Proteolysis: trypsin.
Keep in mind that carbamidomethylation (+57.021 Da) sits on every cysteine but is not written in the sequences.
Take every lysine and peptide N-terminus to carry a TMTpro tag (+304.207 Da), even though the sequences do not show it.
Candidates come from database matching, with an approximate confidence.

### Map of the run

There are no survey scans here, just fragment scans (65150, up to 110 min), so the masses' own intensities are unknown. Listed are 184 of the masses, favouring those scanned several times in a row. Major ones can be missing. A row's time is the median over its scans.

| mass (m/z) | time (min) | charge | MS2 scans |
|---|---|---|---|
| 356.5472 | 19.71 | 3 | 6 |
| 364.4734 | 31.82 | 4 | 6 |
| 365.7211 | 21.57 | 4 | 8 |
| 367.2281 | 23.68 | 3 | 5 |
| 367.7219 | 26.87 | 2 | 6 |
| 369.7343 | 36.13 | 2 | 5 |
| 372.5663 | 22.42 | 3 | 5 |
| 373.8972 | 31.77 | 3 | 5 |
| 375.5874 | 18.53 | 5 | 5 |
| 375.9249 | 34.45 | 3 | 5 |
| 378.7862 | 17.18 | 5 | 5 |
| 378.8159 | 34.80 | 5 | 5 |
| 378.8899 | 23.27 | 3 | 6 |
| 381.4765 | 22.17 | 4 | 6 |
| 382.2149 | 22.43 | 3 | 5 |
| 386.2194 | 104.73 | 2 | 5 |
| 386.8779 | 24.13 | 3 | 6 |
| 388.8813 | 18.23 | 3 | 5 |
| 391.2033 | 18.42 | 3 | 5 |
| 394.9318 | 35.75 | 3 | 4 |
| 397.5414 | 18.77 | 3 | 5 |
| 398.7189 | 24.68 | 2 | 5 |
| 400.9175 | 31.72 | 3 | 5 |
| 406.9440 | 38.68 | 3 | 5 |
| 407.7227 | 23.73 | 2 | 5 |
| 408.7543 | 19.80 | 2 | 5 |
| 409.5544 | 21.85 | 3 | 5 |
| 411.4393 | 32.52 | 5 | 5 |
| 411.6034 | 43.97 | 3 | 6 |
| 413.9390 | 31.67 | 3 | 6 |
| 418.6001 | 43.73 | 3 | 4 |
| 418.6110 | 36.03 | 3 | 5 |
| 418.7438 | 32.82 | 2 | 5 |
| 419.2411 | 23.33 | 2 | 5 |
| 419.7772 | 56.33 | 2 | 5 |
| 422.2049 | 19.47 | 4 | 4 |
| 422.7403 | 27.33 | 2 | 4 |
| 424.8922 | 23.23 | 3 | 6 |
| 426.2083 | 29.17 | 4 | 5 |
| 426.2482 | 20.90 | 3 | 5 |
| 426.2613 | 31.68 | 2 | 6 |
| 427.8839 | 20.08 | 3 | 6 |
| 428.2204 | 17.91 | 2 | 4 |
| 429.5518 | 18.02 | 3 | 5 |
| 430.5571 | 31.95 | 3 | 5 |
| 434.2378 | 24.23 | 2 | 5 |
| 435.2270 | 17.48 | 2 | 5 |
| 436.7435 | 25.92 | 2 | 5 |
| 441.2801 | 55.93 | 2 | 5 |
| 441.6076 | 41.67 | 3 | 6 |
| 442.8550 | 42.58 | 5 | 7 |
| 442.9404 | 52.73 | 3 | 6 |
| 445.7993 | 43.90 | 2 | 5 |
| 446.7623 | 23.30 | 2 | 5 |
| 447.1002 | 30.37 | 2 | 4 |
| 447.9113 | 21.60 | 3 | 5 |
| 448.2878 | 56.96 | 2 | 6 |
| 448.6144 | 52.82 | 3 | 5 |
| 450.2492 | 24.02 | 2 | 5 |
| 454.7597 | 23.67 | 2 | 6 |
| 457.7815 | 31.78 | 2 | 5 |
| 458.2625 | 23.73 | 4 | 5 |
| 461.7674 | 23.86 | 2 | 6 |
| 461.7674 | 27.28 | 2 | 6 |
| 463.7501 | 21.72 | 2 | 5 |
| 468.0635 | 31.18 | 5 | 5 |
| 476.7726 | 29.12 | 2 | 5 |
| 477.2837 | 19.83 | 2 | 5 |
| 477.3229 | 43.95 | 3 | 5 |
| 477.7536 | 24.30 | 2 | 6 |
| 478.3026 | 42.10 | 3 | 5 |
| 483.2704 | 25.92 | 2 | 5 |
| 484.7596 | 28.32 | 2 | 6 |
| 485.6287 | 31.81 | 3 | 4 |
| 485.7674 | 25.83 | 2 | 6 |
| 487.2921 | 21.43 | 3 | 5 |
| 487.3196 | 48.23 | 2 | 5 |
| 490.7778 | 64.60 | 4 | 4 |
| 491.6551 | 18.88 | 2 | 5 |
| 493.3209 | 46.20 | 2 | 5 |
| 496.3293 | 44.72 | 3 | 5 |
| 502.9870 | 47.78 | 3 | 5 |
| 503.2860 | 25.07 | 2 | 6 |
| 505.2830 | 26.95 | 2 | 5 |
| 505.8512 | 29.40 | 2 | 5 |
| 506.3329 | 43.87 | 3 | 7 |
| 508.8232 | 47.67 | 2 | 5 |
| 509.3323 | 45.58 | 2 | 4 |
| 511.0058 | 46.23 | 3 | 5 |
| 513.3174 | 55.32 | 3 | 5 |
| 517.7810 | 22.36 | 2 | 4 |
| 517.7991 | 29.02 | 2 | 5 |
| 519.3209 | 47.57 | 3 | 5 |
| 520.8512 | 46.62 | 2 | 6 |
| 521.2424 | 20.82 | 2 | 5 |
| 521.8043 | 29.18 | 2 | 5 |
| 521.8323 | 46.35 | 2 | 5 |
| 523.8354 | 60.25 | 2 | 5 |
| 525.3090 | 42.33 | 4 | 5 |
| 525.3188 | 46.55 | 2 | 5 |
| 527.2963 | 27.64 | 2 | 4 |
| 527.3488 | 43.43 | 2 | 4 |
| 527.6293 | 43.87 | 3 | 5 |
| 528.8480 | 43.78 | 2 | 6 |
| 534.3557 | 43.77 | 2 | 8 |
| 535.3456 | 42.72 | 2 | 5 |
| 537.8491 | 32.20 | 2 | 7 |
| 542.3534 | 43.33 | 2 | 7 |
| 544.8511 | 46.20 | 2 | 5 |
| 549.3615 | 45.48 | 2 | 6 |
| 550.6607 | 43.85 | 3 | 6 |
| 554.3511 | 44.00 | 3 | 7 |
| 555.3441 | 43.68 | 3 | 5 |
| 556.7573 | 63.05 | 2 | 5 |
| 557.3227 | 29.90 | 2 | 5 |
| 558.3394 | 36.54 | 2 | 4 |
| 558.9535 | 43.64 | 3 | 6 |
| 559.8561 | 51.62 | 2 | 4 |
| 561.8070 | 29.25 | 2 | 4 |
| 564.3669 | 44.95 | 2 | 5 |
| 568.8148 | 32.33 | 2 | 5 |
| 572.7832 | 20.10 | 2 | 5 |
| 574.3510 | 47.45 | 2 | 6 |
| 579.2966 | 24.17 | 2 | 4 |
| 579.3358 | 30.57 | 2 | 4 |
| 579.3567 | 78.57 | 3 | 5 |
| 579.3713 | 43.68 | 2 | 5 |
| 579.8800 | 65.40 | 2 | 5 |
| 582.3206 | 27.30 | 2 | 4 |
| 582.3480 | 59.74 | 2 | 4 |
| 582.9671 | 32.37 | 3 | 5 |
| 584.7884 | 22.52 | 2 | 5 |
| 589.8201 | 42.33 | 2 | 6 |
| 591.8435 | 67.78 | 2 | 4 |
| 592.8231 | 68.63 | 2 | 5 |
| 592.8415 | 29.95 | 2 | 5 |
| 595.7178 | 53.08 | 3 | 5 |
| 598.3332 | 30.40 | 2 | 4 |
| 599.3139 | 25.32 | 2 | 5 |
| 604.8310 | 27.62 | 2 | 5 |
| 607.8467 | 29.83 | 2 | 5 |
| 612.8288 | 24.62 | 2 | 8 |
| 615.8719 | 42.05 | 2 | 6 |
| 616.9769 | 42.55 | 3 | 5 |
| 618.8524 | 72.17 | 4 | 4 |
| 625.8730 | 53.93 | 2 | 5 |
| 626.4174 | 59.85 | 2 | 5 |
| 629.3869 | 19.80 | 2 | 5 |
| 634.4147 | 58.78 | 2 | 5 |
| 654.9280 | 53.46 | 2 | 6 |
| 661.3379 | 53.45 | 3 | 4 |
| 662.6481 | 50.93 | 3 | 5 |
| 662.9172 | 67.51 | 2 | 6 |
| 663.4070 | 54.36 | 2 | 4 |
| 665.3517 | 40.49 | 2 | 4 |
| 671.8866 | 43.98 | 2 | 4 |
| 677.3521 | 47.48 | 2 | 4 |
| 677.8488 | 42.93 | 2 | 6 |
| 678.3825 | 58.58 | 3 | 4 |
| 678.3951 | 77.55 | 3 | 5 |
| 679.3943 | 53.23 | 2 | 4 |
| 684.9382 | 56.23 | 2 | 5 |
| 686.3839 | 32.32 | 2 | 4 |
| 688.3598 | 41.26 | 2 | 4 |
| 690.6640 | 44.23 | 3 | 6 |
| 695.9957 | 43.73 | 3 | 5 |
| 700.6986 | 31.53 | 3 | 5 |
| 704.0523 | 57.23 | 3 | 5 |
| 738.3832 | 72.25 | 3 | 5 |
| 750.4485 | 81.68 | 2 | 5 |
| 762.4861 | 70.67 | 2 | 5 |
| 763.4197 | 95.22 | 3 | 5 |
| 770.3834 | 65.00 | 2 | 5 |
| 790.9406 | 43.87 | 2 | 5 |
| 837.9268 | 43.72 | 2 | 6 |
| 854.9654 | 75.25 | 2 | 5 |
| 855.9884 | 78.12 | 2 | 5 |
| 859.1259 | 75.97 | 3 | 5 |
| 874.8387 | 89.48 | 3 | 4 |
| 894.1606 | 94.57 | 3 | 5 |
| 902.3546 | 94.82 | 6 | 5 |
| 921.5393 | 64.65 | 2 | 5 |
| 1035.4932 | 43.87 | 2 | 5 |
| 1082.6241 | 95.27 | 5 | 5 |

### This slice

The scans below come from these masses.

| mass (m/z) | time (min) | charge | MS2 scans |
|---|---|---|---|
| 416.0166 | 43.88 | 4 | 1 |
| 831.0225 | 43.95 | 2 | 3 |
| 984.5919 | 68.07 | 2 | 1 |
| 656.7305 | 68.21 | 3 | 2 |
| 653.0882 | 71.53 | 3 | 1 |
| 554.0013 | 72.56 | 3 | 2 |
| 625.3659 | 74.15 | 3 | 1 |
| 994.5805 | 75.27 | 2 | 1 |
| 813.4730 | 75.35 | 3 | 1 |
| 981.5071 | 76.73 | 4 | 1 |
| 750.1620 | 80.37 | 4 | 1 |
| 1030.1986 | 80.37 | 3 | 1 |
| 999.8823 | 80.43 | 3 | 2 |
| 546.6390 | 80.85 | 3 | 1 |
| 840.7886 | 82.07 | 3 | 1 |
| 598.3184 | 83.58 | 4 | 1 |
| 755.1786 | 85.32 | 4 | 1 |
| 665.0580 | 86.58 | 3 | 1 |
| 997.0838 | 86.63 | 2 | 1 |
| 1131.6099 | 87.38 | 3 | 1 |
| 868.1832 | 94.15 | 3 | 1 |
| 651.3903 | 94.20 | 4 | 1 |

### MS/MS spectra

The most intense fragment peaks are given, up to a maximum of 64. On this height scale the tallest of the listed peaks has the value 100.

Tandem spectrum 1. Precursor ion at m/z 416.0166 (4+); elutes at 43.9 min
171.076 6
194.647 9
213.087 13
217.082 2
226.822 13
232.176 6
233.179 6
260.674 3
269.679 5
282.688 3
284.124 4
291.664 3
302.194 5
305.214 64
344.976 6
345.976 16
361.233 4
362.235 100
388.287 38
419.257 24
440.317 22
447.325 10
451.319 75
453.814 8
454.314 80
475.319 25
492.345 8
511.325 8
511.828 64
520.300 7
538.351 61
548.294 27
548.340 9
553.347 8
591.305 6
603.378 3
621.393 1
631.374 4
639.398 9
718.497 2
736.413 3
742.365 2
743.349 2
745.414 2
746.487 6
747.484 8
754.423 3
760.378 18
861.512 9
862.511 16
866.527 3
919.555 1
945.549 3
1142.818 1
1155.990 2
Fragment assignments:
  451.319 y1 +K
  538.351 y2 +S
  269.679 y2++
  639.398 y3 +T
  754.423 y4 +D
  362.235 b1 +G
  475.319 b2 +L
  454.314 b3++ +K
  511.828 b4++ +D
  260.674 y2-H2O++
  621.393 y3-H2O
  736.413 y4-H2O
  553.347 b5-H2O++
  447.325 a2
  217.082 internal DT
  548.340 internal KD
  305.214 tag ion
Putative IDs:
  GLKDTSK (prob. 99%)

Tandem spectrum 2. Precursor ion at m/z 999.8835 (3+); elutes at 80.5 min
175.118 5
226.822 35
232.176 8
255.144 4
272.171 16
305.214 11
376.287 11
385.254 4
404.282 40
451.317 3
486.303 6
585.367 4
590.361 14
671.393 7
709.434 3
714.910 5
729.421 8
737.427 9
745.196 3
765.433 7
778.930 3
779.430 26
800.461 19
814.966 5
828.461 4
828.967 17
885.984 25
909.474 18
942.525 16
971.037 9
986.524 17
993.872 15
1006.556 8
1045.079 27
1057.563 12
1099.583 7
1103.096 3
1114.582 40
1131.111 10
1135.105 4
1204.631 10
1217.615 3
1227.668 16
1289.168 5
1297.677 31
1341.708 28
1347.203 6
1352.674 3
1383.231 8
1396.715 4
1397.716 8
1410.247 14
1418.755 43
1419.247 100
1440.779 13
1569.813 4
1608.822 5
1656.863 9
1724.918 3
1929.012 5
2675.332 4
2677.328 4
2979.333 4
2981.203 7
Fragment assignments:
  175.118 y1 +R
  272.171 y2 +P
  385.254 y3 +I
  486.303 y4 +T
  585.367 y5 +V
  729.421 y7 +GS
  800.461 y8 +A
  986.524 y10 +GE
  1057.563 y11 +A
  1114.582 y12 +G
  1227.668 y13 +L
  1341.708 y14 +N
  1440.779 y15 +V
  1569.813 y16 +E
  1656.863 y17 +S
  1045.079 y18++ +K
  1131.111 y20++ +GD
  1204.631 y21++ +F
  1297.677 y22++ +W
  404.282 b1 +V
  590.361 b2 +W
  737.427 b3 +F
  909.474 b5 +GD
  671.393 b6++ +K
  714.910 b7++ +S
  779.430 b8++ +E
  828.967 b9++ +V
  885.984 b10++ +N
  942.525 b11++ +L
  971.037 b12++ +G
  1006.556 b13++ +A
  1099.583 b15++ +GE
  1135.105 b16++ +A
  255.144 y2-NH3
  1289.168 y22-NH3++
  376.287 a1
  709.434 a3
  993.872 parent-H2O+++
  305.214 tag ion
Putative IDs:
  VWFGDKSEVNLGAGEAGSVTIPR (prob. 99%)

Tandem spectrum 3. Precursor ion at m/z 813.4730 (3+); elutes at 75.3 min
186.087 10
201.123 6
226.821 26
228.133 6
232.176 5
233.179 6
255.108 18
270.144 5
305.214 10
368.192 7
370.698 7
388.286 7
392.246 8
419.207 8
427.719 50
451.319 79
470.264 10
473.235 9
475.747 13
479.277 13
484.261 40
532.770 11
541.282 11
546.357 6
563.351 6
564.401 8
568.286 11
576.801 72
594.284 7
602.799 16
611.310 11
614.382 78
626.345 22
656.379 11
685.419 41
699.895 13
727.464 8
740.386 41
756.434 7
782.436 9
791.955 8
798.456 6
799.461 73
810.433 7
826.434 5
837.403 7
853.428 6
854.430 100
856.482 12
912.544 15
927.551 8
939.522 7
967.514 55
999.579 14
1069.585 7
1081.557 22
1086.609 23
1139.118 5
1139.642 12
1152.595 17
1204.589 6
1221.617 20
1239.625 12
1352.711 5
Fragment assignments:
  451.319 y1 +K
  564.401 y2 +L
  727.464 y3 +Y
  927.551 y5 +AE
  563.351 b4++
  656.379 b6++ +AD
  699.895 b7++ +S
  756.434 b8++ +L
  791.955 b9++ +A
  856.482 b10++ +E
  305.214 tag ion
Putative IDs:
  KYPQADSLAEYLK (prob. 90%)
Probable second peptide in the scan: SSFNNINASISSINAYK [z=3] - b2 479.277, y2 614.382, b3 626.345, y3 685.419, b4 740.386, y4 799.461, b5 854.430, y5 912.544, b6 967.514, y6 999.579, b7 1081.557, y7 1086.609, b8 1152.595, b9 1239.625, b10 1352.711

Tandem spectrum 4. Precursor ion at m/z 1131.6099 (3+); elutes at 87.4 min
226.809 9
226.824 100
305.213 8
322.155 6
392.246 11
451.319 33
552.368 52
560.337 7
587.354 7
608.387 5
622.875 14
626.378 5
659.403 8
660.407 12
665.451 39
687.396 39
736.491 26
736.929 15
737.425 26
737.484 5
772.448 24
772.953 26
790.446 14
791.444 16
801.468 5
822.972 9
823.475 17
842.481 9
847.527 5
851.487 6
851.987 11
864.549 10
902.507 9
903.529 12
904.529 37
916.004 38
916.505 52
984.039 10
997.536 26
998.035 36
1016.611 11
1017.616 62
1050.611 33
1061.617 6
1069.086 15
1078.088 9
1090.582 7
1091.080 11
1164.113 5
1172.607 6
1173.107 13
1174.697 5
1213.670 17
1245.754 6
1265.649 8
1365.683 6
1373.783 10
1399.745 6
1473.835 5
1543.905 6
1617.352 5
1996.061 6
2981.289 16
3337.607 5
Fragment assignments:
  451.319 y1 +K
  552.368 y2 +T
  665.451 y3 +L
  736.491 y4 +A
  864.549 y5 +Q
  1050.611 y7 +GE
  1213.670 y8 +Y
  1399.745 y9 +W
  608.387 b2 +FR
  587.354 b7++
  622.875 b8++ +A
  1373.783 b9 +E
  687.396 b9++
  736.929 b10++ +V
  1543.905 b11 +A
  772.448 b11++
  822.972 b12++ +T
  851.487 b13++ +G
  916.004 b14++ +E
  997.536 b15++ +Y
  1090.582 b16++ +W
  847.527 y5-NH3
  842.481 b13-H2O++
  305.213 tag ion
  737.425 b10++ isotope
  772.953 b11++ isotope
  823.475 b12++ isotope
  851.987 b13++ isotope
  916.505 b14++ isotope
  998.035 b15++ isotope
  1091.080 b16++ isotope
Putative IDs:
  FRPQLNLAEVATGEYWYGEQALTK (prob. 99%)

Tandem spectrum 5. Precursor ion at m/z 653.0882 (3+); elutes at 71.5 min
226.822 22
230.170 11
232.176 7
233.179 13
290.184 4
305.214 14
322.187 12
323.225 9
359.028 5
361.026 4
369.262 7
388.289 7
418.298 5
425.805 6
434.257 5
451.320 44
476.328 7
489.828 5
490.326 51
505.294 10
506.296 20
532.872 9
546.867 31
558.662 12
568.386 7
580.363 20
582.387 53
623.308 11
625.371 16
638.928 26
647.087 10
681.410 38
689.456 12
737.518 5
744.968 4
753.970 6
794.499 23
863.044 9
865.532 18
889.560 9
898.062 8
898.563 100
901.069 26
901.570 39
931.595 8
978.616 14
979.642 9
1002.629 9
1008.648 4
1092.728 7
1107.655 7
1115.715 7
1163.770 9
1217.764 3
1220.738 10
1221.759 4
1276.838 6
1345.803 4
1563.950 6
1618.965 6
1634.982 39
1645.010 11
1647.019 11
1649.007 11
Fragment assignments:
  451.320 y1 +K
  580.363 y2 +E
  681.410 y3 +T
  794.499 y4 +L
  865.532 y5 +A
  978.616 y6 +L
  1107.655 y7 +E
  1220.738 y8 +L
  737.518 b1 +K
  369.262 b1++
  425.805 b2++ +L
  979.642 b3 +E
  490.326 b3++
  1092.728 b4 +L
  546.867 b4++
  1163.770 b5 +A
  582.387 b5++
  1276.838 b6 +L
  638.928 b6++
  689.456 b7++ +T
  753.970 b8++ +E
  744.968 b8-H2O++
  647.087 parent-H2O+++
  305.214 tag ion
Putative IDs:
  KLELALTEK (prob. 99%)

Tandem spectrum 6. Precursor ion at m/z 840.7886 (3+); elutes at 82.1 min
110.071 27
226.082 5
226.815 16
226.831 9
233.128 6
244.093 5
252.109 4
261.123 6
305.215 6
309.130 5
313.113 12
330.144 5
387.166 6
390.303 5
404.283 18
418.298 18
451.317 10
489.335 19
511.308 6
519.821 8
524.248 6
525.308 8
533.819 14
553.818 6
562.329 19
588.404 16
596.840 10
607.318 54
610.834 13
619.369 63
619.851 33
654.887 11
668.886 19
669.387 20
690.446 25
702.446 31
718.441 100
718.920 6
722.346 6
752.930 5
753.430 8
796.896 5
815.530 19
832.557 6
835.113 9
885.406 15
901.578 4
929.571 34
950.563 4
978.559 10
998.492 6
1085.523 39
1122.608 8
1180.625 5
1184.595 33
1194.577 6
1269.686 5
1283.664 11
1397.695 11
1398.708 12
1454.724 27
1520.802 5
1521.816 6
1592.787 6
Fragment assignments:
  607.318 y5
  722.346 y6 +D
  885.406 y7 +Y
  998.492 y8 +I
  1085.523 y9 +S
  1184.595 y10 +V
  1283.664 y11 +V
  1397.695 y12 +N
  1454.724 y13 +G
  418.298 b1 +I
  489.335 b2 +A
  588.404 b3 +V
  702.446 b4 +N
  815.530 b5 +L
  929.571 b6 +N
  533.819 b7++ +H
  562.329 b8++ +G
  668.886 b10++ +NV
  525.308 b7-NH3++
  553.818 b8-NH3++
  610.834 b9-NH3++
  752.930 b12-H2O++
  390.303 a1
  901.578 a6
  835.113 parent-NH3+++
  252.109 internal NH
  309.130 internal NHG
  110.071 imm H
  305.215 tag ion
  669.387 b10++ isotope
  753.430 b12-H2O++ isotope
  1398.708 y12 isotope
Putative IDs:
  IAVNLNHGNVVSIYDFGVER (prob. 99%)

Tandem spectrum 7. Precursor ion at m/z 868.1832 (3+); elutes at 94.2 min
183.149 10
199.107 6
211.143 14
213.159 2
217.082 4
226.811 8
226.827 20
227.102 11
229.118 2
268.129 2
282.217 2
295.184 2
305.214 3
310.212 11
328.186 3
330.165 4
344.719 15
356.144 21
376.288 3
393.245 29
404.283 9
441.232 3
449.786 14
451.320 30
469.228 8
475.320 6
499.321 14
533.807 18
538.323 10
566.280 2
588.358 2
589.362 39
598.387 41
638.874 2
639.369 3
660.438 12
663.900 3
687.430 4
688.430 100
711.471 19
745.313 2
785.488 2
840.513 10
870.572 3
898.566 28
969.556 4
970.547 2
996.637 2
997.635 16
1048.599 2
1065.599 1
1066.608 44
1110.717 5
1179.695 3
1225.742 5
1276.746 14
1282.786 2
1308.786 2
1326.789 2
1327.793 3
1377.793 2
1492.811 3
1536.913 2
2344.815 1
Fragment assignments:
  451.320 y1 +K
  598.387 y2 +F
  711.471 y3 +L
  840.513 y4 +E
  969.556 y5 +E
  1066.608 y6 +P
  533.807 y6++
  1179.695 y7 +L
  1276.746 y8 +P
  638.874 y8++
  1377.793 y9 +T
  1492.811 y10 +D
  404.283 b1 +V
  475.320 b2 +A
  589.362 b3 +N
  688.430 b4 +V
  785.488 b5 +P
  898.566 b6 +L
  997.635 b7 +V
  1110.717 b8 +L
  1225.742 b9 +D
  1326.789 b10 +T
  1048.599 y6-H2O
  1308.786 b10-H2O
  376.288 a1
  660.438 a4
  870.572 a6
  183.149 internal PL-CO
  199.107 internal TP
  211.143 internal PL
  213.159 internal LV
  217.082 internal DT
  227.102 internal PE
  229.118 internal LD
  310.212 internal VPL
  328.186 internal VLD
  330.165 internal LDT
  356.144 internal PEE
  469.228 internal LPEE
  538.323 internal PLVLD
  566.280 internal PLPEE
  639.369 internal PLVLDT
  305.214 tag ion
  1327.793 b10 isotope
Putative IDs:
  VANVPLVLDTPLPEELFK (prob. 99%)

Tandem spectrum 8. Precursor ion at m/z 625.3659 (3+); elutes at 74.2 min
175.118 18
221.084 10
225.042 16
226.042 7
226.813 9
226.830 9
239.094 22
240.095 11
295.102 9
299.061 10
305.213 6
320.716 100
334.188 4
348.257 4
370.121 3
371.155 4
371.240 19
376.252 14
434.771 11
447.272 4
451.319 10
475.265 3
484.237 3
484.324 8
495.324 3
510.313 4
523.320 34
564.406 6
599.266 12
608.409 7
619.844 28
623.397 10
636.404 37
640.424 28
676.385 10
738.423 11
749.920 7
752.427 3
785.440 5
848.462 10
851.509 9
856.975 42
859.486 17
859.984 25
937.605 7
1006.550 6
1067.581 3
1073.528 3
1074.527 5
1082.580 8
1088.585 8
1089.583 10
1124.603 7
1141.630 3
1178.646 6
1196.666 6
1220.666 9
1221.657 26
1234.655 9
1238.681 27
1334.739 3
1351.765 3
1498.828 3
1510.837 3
Fragment assignments:
  175.118 y1 +R
  371.240 y3 +PV
  640.424 y5 +LR
  320.716 y5++
  434.771 y7++ +ID
  1141.630 y10 +GSQ(+0.98)
  1238.681 y11 +P
  619.844 y11++
  1351.765 y12 +L
  676.385 y12++
  1498.828 y13 +F
  749.920 y13++
  376.252 b1 +A
  523.320 b2 +F
  636.404 b3 +L
  1006.550 b7
  1234.655 b9 +ID
  752.427 b11++ +LR
  510.313 y4-NH3
  623.397 y5-NH3
  738.423 y6-NH3
  851.509 y7-NH3
  1067.581 y9-NH3
  1124.603 y10-NH3
  1220.666 y11-H2O
  1221.657 y11-NH3
  1334.739 y12-NH3
  348.257 a1
  495.324 a2
  608.409 a3
  371.155 internal PGSQ(+0.98)
  484.237 internal PGSQ(+0.98)I
  599.266 internal PGSQ(+0.98)ID
  305.213 tag ion
Putative IDs:
  AFLPGSQ(+0.98)IDLRPVR (prob. 99%)

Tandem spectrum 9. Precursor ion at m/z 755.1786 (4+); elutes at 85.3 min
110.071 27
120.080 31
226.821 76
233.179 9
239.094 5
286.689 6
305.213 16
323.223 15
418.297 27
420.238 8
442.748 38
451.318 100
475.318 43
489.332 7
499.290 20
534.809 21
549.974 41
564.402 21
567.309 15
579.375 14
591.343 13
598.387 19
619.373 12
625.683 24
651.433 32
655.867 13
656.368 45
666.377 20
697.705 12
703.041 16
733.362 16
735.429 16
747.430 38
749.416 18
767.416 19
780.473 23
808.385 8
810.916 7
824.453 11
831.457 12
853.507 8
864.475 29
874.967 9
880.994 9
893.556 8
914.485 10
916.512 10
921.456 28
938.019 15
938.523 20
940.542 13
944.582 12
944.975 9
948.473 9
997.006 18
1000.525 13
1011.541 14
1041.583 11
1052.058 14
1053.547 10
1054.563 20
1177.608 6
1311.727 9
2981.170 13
Fragment assignments:
  451.318 y1 +K
  564.402 y2 +L
  651.433 y3 +S
  780.473 y4 +E
  893.556 y5 +L
  619.373 b4
  747.430 b5 +Q
  442.748 b6++ +H
  499.290 b7++ +I
  534.809 b8++ +A
  591.343 b9++ +L
  824.453 b13++
  549.974 b13+++
  880.994 b14++ +I
  938.019 b15++ +N
  625.683 b15+++
  1054.563 b17-NH3++
  110.071 imm H
  305.213 tag ion
  938.523 b15++ isotope
Putative IDs:
  GSGIQHIALLTHDINYSLESLK (prob. 99%)

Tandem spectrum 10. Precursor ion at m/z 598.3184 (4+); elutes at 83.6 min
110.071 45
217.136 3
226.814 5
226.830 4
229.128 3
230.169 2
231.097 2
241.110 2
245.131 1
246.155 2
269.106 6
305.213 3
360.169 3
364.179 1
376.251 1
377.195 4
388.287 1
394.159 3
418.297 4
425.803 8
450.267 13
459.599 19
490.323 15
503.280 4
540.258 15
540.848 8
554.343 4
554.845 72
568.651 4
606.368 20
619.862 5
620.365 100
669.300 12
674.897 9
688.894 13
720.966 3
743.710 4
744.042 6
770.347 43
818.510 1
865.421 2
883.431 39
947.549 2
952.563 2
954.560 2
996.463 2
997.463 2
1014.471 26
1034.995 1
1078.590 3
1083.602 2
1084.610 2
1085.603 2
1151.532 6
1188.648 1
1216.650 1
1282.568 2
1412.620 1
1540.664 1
Fragment assignments:
  246.155 y2 +AR
  377.195 y3 +M
  540.258 y4 +Y
  669.300 y5 +E
  770.347 y6 +T
  883.431 y7 +L
  1014.471 y8 +M
  1151.532 y9 +H
  1282.568 y10 +M
  1540.664 y12 +EE
  418.297 b1 +L
  425.803 b2++ +K
  490.323 b3++ +E
  554.845 b4++ +E
  620.365 b5++ +M
  688.894 b6++ +H
  459.599 b6+++
  503.280 b7+++ +M
  229.128 y2-NH3
  360.169 y3-NH3
  865.421 y7-H2O
  996.463 y8-H2O
  217.136 internal ML-CO
  231.097 internal TE
  241.110 internal MH-CO
  245.131 internal ML
  269.106 internal MH
  394.159 internal TEY
  110.071 imm H
  305.213 tag ion
  997.463 y8-H2O isotope
Putative IDs:
  LKEEMHMLTEYMAR (prob. 99%)

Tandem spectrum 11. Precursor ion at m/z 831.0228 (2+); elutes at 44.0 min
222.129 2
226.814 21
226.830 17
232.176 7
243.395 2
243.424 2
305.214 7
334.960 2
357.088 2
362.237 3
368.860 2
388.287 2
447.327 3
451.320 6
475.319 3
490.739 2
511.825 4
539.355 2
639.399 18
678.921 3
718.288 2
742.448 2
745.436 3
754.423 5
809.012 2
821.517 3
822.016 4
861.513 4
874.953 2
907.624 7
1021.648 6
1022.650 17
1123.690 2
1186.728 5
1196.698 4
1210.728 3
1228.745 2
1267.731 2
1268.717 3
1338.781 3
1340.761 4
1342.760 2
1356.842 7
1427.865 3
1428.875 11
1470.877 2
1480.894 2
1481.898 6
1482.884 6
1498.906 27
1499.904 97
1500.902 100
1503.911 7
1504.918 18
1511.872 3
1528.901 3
The same neutral mass as scan 1, at another charge and at about the same time. The peaks in common include that scan's b1, b2, b4++, y1, y3 and y4.
Fragment assignments:
  451.320 y1 +K
  639.399 y3 +TS
  754.423 y4 +D
  1186.728 y5 +K
  362.237 b1 +G
  475.319 b2 +L
  907.624 b3 +K
  1022.650 b4 +D
  511.825 b4++
  1123.690 b5 +T
  1210.728 b6 +S
  447.327 a2
  822.016 parent-H2O++
  305.214 tag ion
Putative IDs:
  GLKDTSK (prob. 99%)

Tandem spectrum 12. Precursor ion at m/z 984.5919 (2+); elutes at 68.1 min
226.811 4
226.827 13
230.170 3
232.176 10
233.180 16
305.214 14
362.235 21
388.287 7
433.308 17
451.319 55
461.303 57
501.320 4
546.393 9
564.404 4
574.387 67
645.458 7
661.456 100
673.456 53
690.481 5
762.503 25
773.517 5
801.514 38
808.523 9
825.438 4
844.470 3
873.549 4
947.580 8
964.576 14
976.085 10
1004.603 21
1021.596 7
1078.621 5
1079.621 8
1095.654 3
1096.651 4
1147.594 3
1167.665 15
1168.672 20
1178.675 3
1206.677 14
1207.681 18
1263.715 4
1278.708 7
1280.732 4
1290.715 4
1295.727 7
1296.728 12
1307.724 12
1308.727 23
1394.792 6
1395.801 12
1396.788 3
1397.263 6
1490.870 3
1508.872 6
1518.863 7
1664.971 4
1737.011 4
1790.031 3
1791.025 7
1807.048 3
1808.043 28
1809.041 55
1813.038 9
Fragment assignments:
  451.319 y1 +K
  564.404 y2 +L
  661.456 y3 +P
  762.503 y4 +T
  947.580 y6 +GQ
  1004.603 y7 +G
  1167.665 y8 +Y
  1295.727 y9 +Q
  1394.792 y10 +V
  362.235 b1 +G
  461.303 b2 +V
  574.387 b3 +I
  673.456 b4 +V
  801.514 b5 +Q
  964.576 b6 +Y
  1021.596 b7 +G
  1078.621 b8 +G
  1206.677 b9 +Q
  1307.724 b10 +T
  1278.708 y9-NH3
  433.308 a2
  546.393 a3
  645.458 a4
  773.517 a5
  1178.675 a9
  976.085 parent-NH3++
  305.214 tag ion
  1168.672 y8 isotope
  1207.681 b9 isotope
Putative IDs:
  GVIVQYGGQTPLK (prob. 99%)

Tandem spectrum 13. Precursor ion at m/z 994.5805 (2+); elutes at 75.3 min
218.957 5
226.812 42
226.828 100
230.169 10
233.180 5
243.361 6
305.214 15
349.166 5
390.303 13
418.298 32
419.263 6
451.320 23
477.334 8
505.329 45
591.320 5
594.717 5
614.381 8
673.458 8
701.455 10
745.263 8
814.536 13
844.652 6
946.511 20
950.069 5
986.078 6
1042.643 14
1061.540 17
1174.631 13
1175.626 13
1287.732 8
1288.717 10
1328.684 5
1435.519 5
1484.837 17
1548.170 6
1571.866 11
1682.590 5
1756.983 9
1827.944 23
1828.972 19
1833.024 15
Fragment assignments:
  451.320 y1 +K
  614.381 y2 +Y
  946.511 y6
  1061.540 y7 +D
  1174.631 y8 +I
  418.298 b1 +L
  505.329 b2 +S
  701.455 b4 +PV
  814.536 b5 +I
  1042.643 b7 +ID
  1287.732 b10 +SGT
  390.303 a1
  477.334 a2
  673.458 a4
  986.078 parent-NH3++
  305.214 tag ion
  1175.626 y8 isotope
Putative IDs:
  LSPVIIDSGTSYK (prob. 99%)

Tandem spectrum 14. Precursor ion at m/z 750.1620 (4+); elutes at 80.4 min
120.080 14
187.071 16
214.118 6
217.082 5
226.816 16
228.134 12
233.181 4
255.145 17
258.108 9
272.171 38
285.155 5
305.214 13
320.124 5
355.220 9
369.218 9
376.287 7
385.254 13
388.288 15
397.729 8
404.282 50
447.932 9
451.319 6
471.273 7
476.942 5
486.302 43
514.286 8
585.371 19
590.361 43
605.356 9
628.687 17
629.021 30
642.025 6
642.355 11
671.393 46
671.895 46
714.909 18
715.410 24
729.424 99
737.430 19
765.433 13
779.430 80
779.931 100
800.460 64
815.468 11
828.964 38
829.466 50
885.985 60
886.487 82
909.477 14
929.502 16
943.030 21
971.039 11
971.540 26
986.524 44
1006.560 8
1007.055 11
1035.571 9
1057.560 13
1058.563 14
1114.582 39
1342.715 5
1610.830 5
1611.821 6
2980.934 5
The same neutral mass as scan 2, in a different charge state and at about the same time. Shared peaks include that scan's y3, y4, y5, y7, y8, y10, y11 and y12.
Fragment assignments:
  272.171 y2 +PR
  385.254 y3 +I
  486.302 y4 +T
  585.371 y5 +V
  729.424 y7 +GS
  800.460 y8 +A
  929.502 y9 +E
  986.524 y10 +G
  1057.560 y11 +A
  1114.582 y12 +G
  404.282 b1 +V
  590.361 b2 +W
  737.430 b3 +F
  909.477 b5 +GD
  671.393 b6++ +K
  714.909 b7++ +S
  779.430 b8++ +E
  828.964 b9++ +V
  885.985 b10++ +N
  971.039 b12++ +LG
  1006.560 b13++ +A
  255.145 y2-NH3
  376.287 a1
  187.071 internal GE
  214.118 internal VN
  217.082 internal SE
  228.134 internal NL
  258.108 internal AGE
  285.155 internal NLG
  320.124 internal FGD
  605.356 internal GDK
  120.080 imm F
  305.214 tag ion
  671.895 b6++ isotope
  715.410 b7++ isotope
  779.931 b8++ isotope
  829.466 b9++ isotope
  886.487 b10++ isotope
  1007.055 b13++ isotope
  1058.563 y11 isotope
Putative IDs:
  VWFGDKSEVNLGAGEAGSVTIPR (prob. 99%)

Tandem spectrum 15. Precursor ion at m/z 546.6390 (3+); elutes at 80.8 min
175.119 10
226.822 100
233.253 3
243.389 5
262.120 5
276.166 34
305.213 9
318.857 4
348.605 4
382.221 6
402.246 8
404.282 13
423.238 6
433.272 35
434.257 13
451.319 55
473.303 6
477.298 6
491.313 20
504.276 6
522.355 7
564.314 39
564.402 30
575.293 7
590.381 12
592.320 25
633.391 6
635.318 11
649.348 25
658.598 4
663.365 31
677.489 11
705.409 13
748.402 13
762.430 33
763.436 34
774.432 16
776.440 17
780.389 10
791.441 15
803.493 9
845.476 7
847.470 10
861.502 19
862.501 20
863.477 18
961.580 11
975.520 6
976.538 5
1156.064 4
Fragment assignments:
  175.119 y1 +R
  276.166 y2 +T
  504.276 y4 +LD
  635.318 y5 +M
  748.402 y6 +I
  847.470 y7 +V
  975.520 y8 +Q
  433.272 b1 +Q
  564.314 b2 +M
  791.441 b4 +VQ
  305.213 tag ion
Putative IDs:
  QMVQVIMLDTR (prob. 99%)

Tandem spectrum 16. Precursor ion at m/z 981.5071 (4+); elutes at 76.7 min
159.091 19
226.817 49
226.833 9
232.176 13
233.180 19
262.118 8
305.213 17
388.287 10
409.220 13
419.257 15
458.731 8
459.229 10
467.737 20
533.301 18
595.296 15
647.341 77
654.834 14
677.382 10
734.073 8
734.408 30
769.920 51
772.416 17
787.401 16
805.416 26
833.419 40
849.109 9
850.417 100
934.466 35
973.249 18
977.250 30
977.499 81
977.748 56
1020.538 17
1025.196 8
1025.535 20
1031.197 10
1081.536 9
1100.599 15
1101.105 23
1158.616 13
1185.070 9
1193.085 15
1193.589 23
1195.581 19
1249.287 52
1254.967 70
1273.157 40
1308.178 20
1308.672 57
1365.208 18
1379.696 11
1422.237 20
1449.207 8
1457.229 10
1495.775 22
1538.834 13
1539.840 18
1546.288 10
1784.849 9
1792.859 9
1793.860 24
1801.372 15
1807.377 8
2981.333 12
Fragment assignments:
  409.220 y3 +SFR
  595.296 y4 +W
  850.417 y7 +PSA
  677.382 y9++ +AK
  734.408 y10++ +N
  1538.834 y11 +A
  769.920 y11++
  1100.599 y14++ +NKD
  734.073 y14+++
  772.416 y15+++ +D
  1308.178 y18++ +AND
  419.257 b1 +N
  533.301 b2 +N
  647.341 b3 +N
  833.419 b4 +W
  934.466 b5 +T
  1081.536 b6 +F
  1195.581 b7 +N
  1308.672 b8 +L
  1379.696 b9 +A
  1193.085 b15++
  1025.196 b19+++
  977.250 parent-NH3++++
  262.118 internal FN
  159.091 imm W
  305.213 tag ion
  977.499 parent-NH3++++ isotope
  977.748 parent-NH3++++ 2nd isotope
  1025.535 b19+++ isotope
  1101.105 y14++ isotope
  1193.589 b15++ isotope
  1539.840 y11 isotope
Putative IDs:
  NNNWTFNLANDDNKDANAKPSAWSFR (prob. 99%)

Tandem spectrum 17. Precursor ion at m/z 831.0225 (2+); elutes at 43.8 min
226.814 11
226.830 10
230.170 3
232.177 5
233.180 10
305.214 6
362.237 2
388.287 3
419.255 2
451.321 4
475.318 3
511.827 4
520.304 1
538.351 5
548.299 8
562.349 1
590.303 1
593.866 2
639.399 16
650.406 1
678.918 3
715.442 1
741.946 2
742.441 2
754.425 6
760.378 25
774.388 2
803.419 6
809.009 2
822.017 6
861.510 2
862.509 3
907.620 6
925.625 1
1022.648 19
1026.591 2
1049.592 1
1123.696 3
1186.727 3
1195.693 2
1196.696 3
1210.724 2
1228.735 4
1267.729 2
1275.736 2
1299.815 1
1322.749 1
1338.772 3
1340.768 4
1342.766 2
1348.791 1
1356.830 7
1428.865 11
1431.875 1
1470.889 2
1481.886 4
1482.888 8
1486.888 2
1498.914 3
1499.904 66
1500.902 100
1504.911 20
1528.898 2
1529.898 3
Same precursor as scan 11 and at about the same time. Recurring here: scan 11's b4, b4++, b5, b6, y1, y3, y4 and y5.
Fragment assignments:
  451.321 y1 +K
  538.351 y2 +S
  639.399 y3 +T
  754.425 y4 +D
  1186.727 y5 +K
  593.866 y5++
  1299.815 y6 +L
  650.406 y6++
  362.237 b1 +G
  475.318 b2 +L
  907.620 b3 +K
  1022.648 b4 +D
  511.827 b4++
  1123.696 b5 +T
  562.349 b5++
  1210.724 b6 +S
  822.017 parent-H2O++
  305.214 tag ion
Putative IDs:
  GLKDTSK (prob. 99%)

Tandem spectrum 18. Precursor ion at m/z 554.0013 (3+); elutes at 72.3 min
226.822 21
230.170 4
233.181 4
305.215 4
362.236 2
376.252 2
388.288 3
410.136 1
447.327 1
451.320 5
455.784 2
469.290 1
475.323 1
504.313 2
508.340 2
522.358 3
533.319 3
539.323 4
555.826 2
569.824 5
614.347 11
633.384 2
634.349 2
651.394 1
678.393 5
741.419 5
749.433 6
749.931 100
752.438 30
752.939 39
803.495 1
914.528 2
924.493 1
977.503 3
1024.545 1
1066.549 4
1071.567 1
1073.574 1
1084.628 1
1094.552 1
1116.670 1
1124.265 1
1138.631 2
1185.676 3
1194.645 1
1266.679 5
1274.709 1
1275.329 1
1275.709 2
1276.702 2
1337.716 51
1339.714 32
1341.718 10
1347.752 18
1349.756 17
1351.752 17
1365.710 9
Fragment assignments:
  451.320 y1 +K
  522.358 y2 +A
  914.528 y6
  1084.628 y8 +GL
  1185.676 y9 +T
  362.236 b1 +G
  475.323 b2 +L
  633.384 b4 +TG
  803.495 b6 +LG
  1138.631 b9 +LAE(+21.98)
  447.327 a2
  305.215 tag ion
Putative IDs:
  GLTGLGLAEAK, carrying a sodium ion in place of a proton (+21.982 Da) at an undetermined site (prob. 40%)

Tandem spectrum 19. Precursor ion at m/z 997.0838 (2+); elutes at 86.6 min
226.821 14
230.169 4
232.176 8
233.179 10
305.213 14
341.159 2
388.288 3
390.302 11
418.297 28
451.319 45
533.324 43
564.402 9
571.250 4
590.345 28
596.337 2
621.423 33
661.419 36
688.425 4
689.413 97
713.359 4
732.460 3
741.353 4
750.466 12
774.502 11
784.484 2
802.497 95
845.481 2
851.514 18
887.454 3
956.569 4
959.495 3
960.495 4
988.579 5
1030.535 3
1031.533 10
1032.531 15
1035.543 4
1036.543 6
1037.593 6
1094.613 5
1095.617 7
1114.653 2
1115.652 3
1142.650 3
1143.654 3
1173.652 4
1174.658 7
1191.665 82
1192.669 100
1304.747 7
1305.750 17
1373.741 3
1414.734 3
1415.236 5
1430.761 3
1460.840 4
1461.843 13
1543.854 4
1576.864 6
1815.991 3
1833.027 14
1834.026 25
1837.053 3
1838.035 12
Fragment assignments:
  451.319 y1 +K
  564.402 y2 +L
  621.423 y3 +G
  750.466 y4 +E
  851.514 y5 +T
  1037.593 y6 +W
  1094.613 y7 +G
  1191.665 y8 +P
  596.337 y8++
  1304.747 y9 +I
  1460.840 y11 +GV
  418.297 b1 +L
  533.324 b2 +D
  590.345 b3 +G
  689.413 b4 +V
  802.497 b5 +I
  956.569 b7 +PG
  1142.650 b8 +W
  732.460 y4-H2O
  1173.652 y8-H2O
  784.484 b5-H2O
  390.302 a1
  661.419 a4
  774.502 a5
  1114.653 a8
  341.159 internal PGW
  571.250 internal PGWTE
  305.213 tag ion
  1095.617 y7 isotope
  1143.654 b8 isotope
  1192.669 y8 isotope
Putative IDs:
  LDGVIPGWTEGLK (prob. 99%)

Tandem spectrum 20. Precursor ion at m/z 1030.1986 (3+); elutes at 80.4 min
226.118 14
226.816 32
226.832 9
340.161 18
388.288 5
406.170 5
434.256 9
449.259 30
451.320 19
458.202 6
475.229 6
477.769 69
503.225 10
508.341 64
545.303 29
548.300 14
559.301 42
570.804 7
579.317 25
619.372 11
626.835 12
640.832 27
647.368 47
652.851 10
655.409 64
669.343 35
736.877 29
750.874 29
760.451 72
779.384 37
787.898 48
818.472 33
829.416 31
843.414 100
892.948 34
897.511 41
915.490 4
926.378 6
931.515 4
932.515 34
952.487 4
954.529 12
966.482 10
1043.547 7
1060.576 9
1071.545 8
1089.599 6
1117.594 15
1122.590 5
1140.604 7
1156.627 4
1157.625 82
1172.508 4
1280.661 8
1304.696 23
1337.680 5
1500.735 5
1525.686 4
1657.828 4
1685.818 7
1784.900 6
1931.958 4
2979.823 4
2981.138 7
Fragment assignments:
  451.320 y1 +K
  508.341 y2 +G
  655.409 y3 +F
  818.472 y4 +Y
  932.515 y5 +N
  1060.576 y6 +Q
  1157.625 y7 +P
  579.317 y7++
  1304.696 y8 +F
  652.851 y8++
  434.256 b1 +E
  548.300 b2 +N
  647.368 b3 +V
  760.451 b4 +I
  897.511 b5 +H
  449.259 b5++
  954.529 b6 +G
  477.769 b6++
  1117.594 b7 +Y
  559.301 b7++
  1280.661 b8 +Y
  640.832 b8++
  1337.680 b9 +G
  669.343 b9++
  1500.735 b10 +Y
  750.874 b10++
  779.384 b11++ +G
  1685.818 b12 +Q
  843.414 b12++
  1784.900 b13 +V
  892.948 b13++
  1931.958 b14 +F
  966.482 b14++
  915.490 y5-NH3
  1043.547 y6-NH3
  1140.604 y7-NH3
  570.804 y7-NH3++
  619.372 a3
  1089.599 a7
  1657.828 a12
  226.118 internal PQ
  340.161 internal PQN
  406.170 internal QNY
  503.225 internal PQNY
Putative IDs:
  ENVIHGYYGYGQVFPQNYFGK (prob. 99%)

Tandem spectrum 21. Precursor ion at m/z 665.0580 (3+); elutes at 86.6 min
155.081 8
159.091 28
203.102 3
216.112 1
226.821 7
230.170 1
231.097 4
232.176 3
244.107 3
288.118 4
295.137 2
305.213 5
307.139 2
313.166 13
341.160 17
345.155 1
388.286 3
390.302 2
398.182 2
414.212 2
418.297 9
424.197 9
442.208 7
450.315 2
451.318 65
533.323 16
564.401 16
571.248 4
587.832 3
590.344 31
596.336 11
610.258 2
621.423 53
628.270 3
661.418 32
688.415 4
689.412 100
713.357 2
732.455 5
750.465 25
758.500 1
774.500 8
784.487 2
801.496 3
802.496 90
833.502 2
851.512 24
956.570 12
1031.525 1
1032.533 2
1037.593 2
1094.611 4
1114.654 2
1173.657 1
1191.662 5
The same neutral mass as scan 19, in a different charge state and at about the same time. Shared peaks include scan 19's y2, y3, y4, y5, y6, y7, y8 and y8++.
Fragment assignments:
  451.318 y1 +K
  564.401 y2 +L
  621.423 y3 +G
  750.465 y4 +E
  851.512 y5 +T
  1037.593 y6 +W
  1094.611 y7 +G
  1191.662 y8 +P
  596.336 y8++
  418.297 b1 +L
  533.323 b2 +D
  590.344 b3 +G
  689.412 b4 +V
  802.496 b5 +I
  956.570 b7 +PG
  732.455 y4-H2O
  833.502 y5-H2O
  1173.657 y8-H2O
  784.487 b5-H2O
  390.302 a1
  661.418 a4
  774.500 a5
  155.081 internal PG
  203.102 internal TE-CO
  216.112 internal GW-CO
  231.097 internal TE
  244.107 internal GW
  288.118 internal TEG
  341.160 internal PGW
  345.155 internal GWT
  442.208 internal PGWT
  571.248 internal PGWTE
  628.270 internal PGWTEG
  159.091 imm W
  305.213 tag ion
Putative IDs:
  LDGVIPGWTEGLK (prob. 99%)

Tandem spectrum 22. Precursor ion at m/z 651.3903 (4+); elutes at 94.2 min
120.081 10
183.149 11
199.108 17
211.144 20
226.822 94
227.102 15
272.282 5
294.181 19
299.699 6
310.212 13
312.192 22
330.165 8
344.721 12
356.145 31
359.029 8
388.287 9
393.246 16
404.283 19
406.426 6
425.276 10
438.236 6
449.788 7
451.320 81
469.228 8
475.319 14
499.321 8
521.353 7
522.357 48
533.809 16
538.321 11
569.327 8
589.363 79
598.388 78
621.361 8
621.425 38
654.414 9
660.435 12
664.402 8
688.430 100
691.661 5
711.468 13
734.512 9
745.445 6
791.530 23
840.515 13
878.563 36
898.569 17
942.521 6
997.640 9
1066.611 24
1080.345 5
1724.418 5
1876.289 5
The same neutral mass as scan 7, at another charge and at about the same time. The peaks in common include that scan's b6, b7, y1, y2, y3, y4, y6 and y6++.
Fragment assignments:
  451.320 y1 +K
  598.388 y2 +F
  299.699 y2++
  711.468 y3 +L
  840.515 y4 +E
  1066.611 y6 +PE
  533.809 y6++
  404.283 b1 +V
  475.319 b2 +A
  589.363 b3 +N
  688.430 b4 +V
  898.569 b6 +PL
  997.640 b7 +V
  660.435 a4
  183.149 internal PL-CO
  199.108 internal TP
  211.144 internal PL
  227.102 internal PE
  294.181 internal TPL-H2O
  310.212 internal VPL
  312.192 internal TPL
  330.165 internal LDT
  356.145 internal PEE
  469.228 internal LPEE
  538.321 internal PLVLD
  120.081 imm F
Putative IDs:
  VANVPLVLDTPLPEELFK (prob. 99%)

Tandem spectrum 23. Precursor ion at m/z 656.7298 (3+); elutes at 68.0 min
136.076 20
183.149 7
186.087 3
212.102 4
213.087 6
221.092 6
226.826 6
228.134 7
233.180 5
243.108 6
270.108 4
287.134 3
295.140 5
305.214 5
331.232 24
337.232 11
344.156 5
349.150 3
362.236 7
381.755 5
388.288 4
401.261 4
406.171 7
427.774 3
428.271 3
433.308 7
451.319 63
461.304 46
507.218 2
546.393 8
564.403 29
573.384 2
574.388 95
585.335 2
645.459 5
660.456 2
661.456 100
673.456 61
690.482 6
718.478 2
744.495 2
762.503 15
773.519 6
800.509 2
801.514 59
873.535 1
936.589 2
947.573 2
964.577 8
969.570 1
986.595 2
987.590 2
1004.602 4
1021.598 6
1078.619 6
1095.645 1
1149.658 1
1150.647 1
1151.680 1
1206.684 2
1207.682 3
The same neutral mass as scan 12, in a different charge state and at about the same time. Shared peaks include scan 12's b7, b8, b9, y1, y2, y3, y4 and y7.
Fragment assignments:
  451.319 y1 +K
  564.403 y2 +L
  661.456 y3 +P
  331.232 y3++
  762.503 y4 +T
  381.755 y4++
  1004.602 y7 +GGQ
  362.236 b1 +G
  461.304 b2 +V
  574.388 b3 +I
  673.456 b4 +V
  801.514 b5 +Q
  964.577 b6 +Y
  1021.598 b7 +G
  1078.619 b8 +G
  1206.684 b9 +Q
  744.495 y4-H2O
  873.535 y5-NH3
  986.595 y7-H2O
  1149.658 y8-H2O
  1150.647 y8-NH3
  433.308 a2
  546.393 a3
  645.459 a4
  773.519 a5
  186.087 internal GQ
  221.092 internal YG
  228.134 internal VQ
  243.108 internal GGQ
  287.134 internal GQT
  344.156 internal GGQT
  349.150 internal QYG
  406.171 internal QYGG
  136.076 imm Y
  305.214 tag ion
  987.590 y7-H2O isotope
  1207.682 b9 isotope
Putative IDs:
  GVIVQYGGQTPLK (prob. 99%)

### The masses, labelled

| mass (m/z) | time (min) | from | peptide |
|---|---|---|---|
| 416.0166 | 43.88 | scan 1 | GLKDTSK |
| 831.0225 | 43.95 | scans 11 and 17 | GLKDTSK |
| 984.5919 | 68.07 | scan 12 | GVIVQYGGQTPLK |
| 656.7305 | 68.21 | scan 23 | GVIVQYGGQTPLK |
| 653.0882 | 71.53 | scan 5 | KLELALTEK |
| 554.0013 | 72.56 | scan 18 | GLTGLGLAEAK plus a sodium ion in place of a proton (+21.982 Da), site not determined (only a guess) |
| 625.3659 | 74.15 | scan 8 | AFLPGSQ(+0.98)IDLRPVR |
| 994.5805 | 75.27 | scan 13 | LSPVIIDSGTSYK |
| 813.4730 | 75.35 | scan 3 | KYPQADSLAEYLK |
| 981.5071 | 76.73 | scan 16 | NNNWTFNLANDDNKDANAKPSAWSFR |
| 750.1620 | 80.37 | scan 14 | VWFGDKSEVNLGAGEAGSVTIPR |
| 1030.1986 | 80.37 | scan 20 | ENVIHGYYGYGQVFPQNYFGK |
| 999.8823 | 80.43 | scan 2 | VWFGDKSEVNLGAGEAGSVTIPR |
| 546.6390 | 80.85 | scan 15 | QMVQVIMLDTR |
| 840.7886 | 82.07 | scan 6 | IAVNLNHGNVVSIYDFGVER |
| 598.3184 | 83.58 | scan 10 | LKEEMHMLTEYMAR |
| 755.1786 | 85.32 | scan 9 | GSGIQHIALLTHDINYSLESLK |
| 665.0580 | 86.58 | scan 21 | LDGVIPGWTEGLK |
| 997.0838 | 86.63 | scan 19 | LDGVIPGWTEGLK |
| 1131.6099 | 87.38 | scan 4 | FRPQLNLAEVATGEYWYGEQALTK |
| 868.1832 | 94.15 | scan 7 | VANVPLVLDTPLPEELFK |
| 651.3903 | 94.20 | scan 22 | VANVPLVLDTPLPEELFK |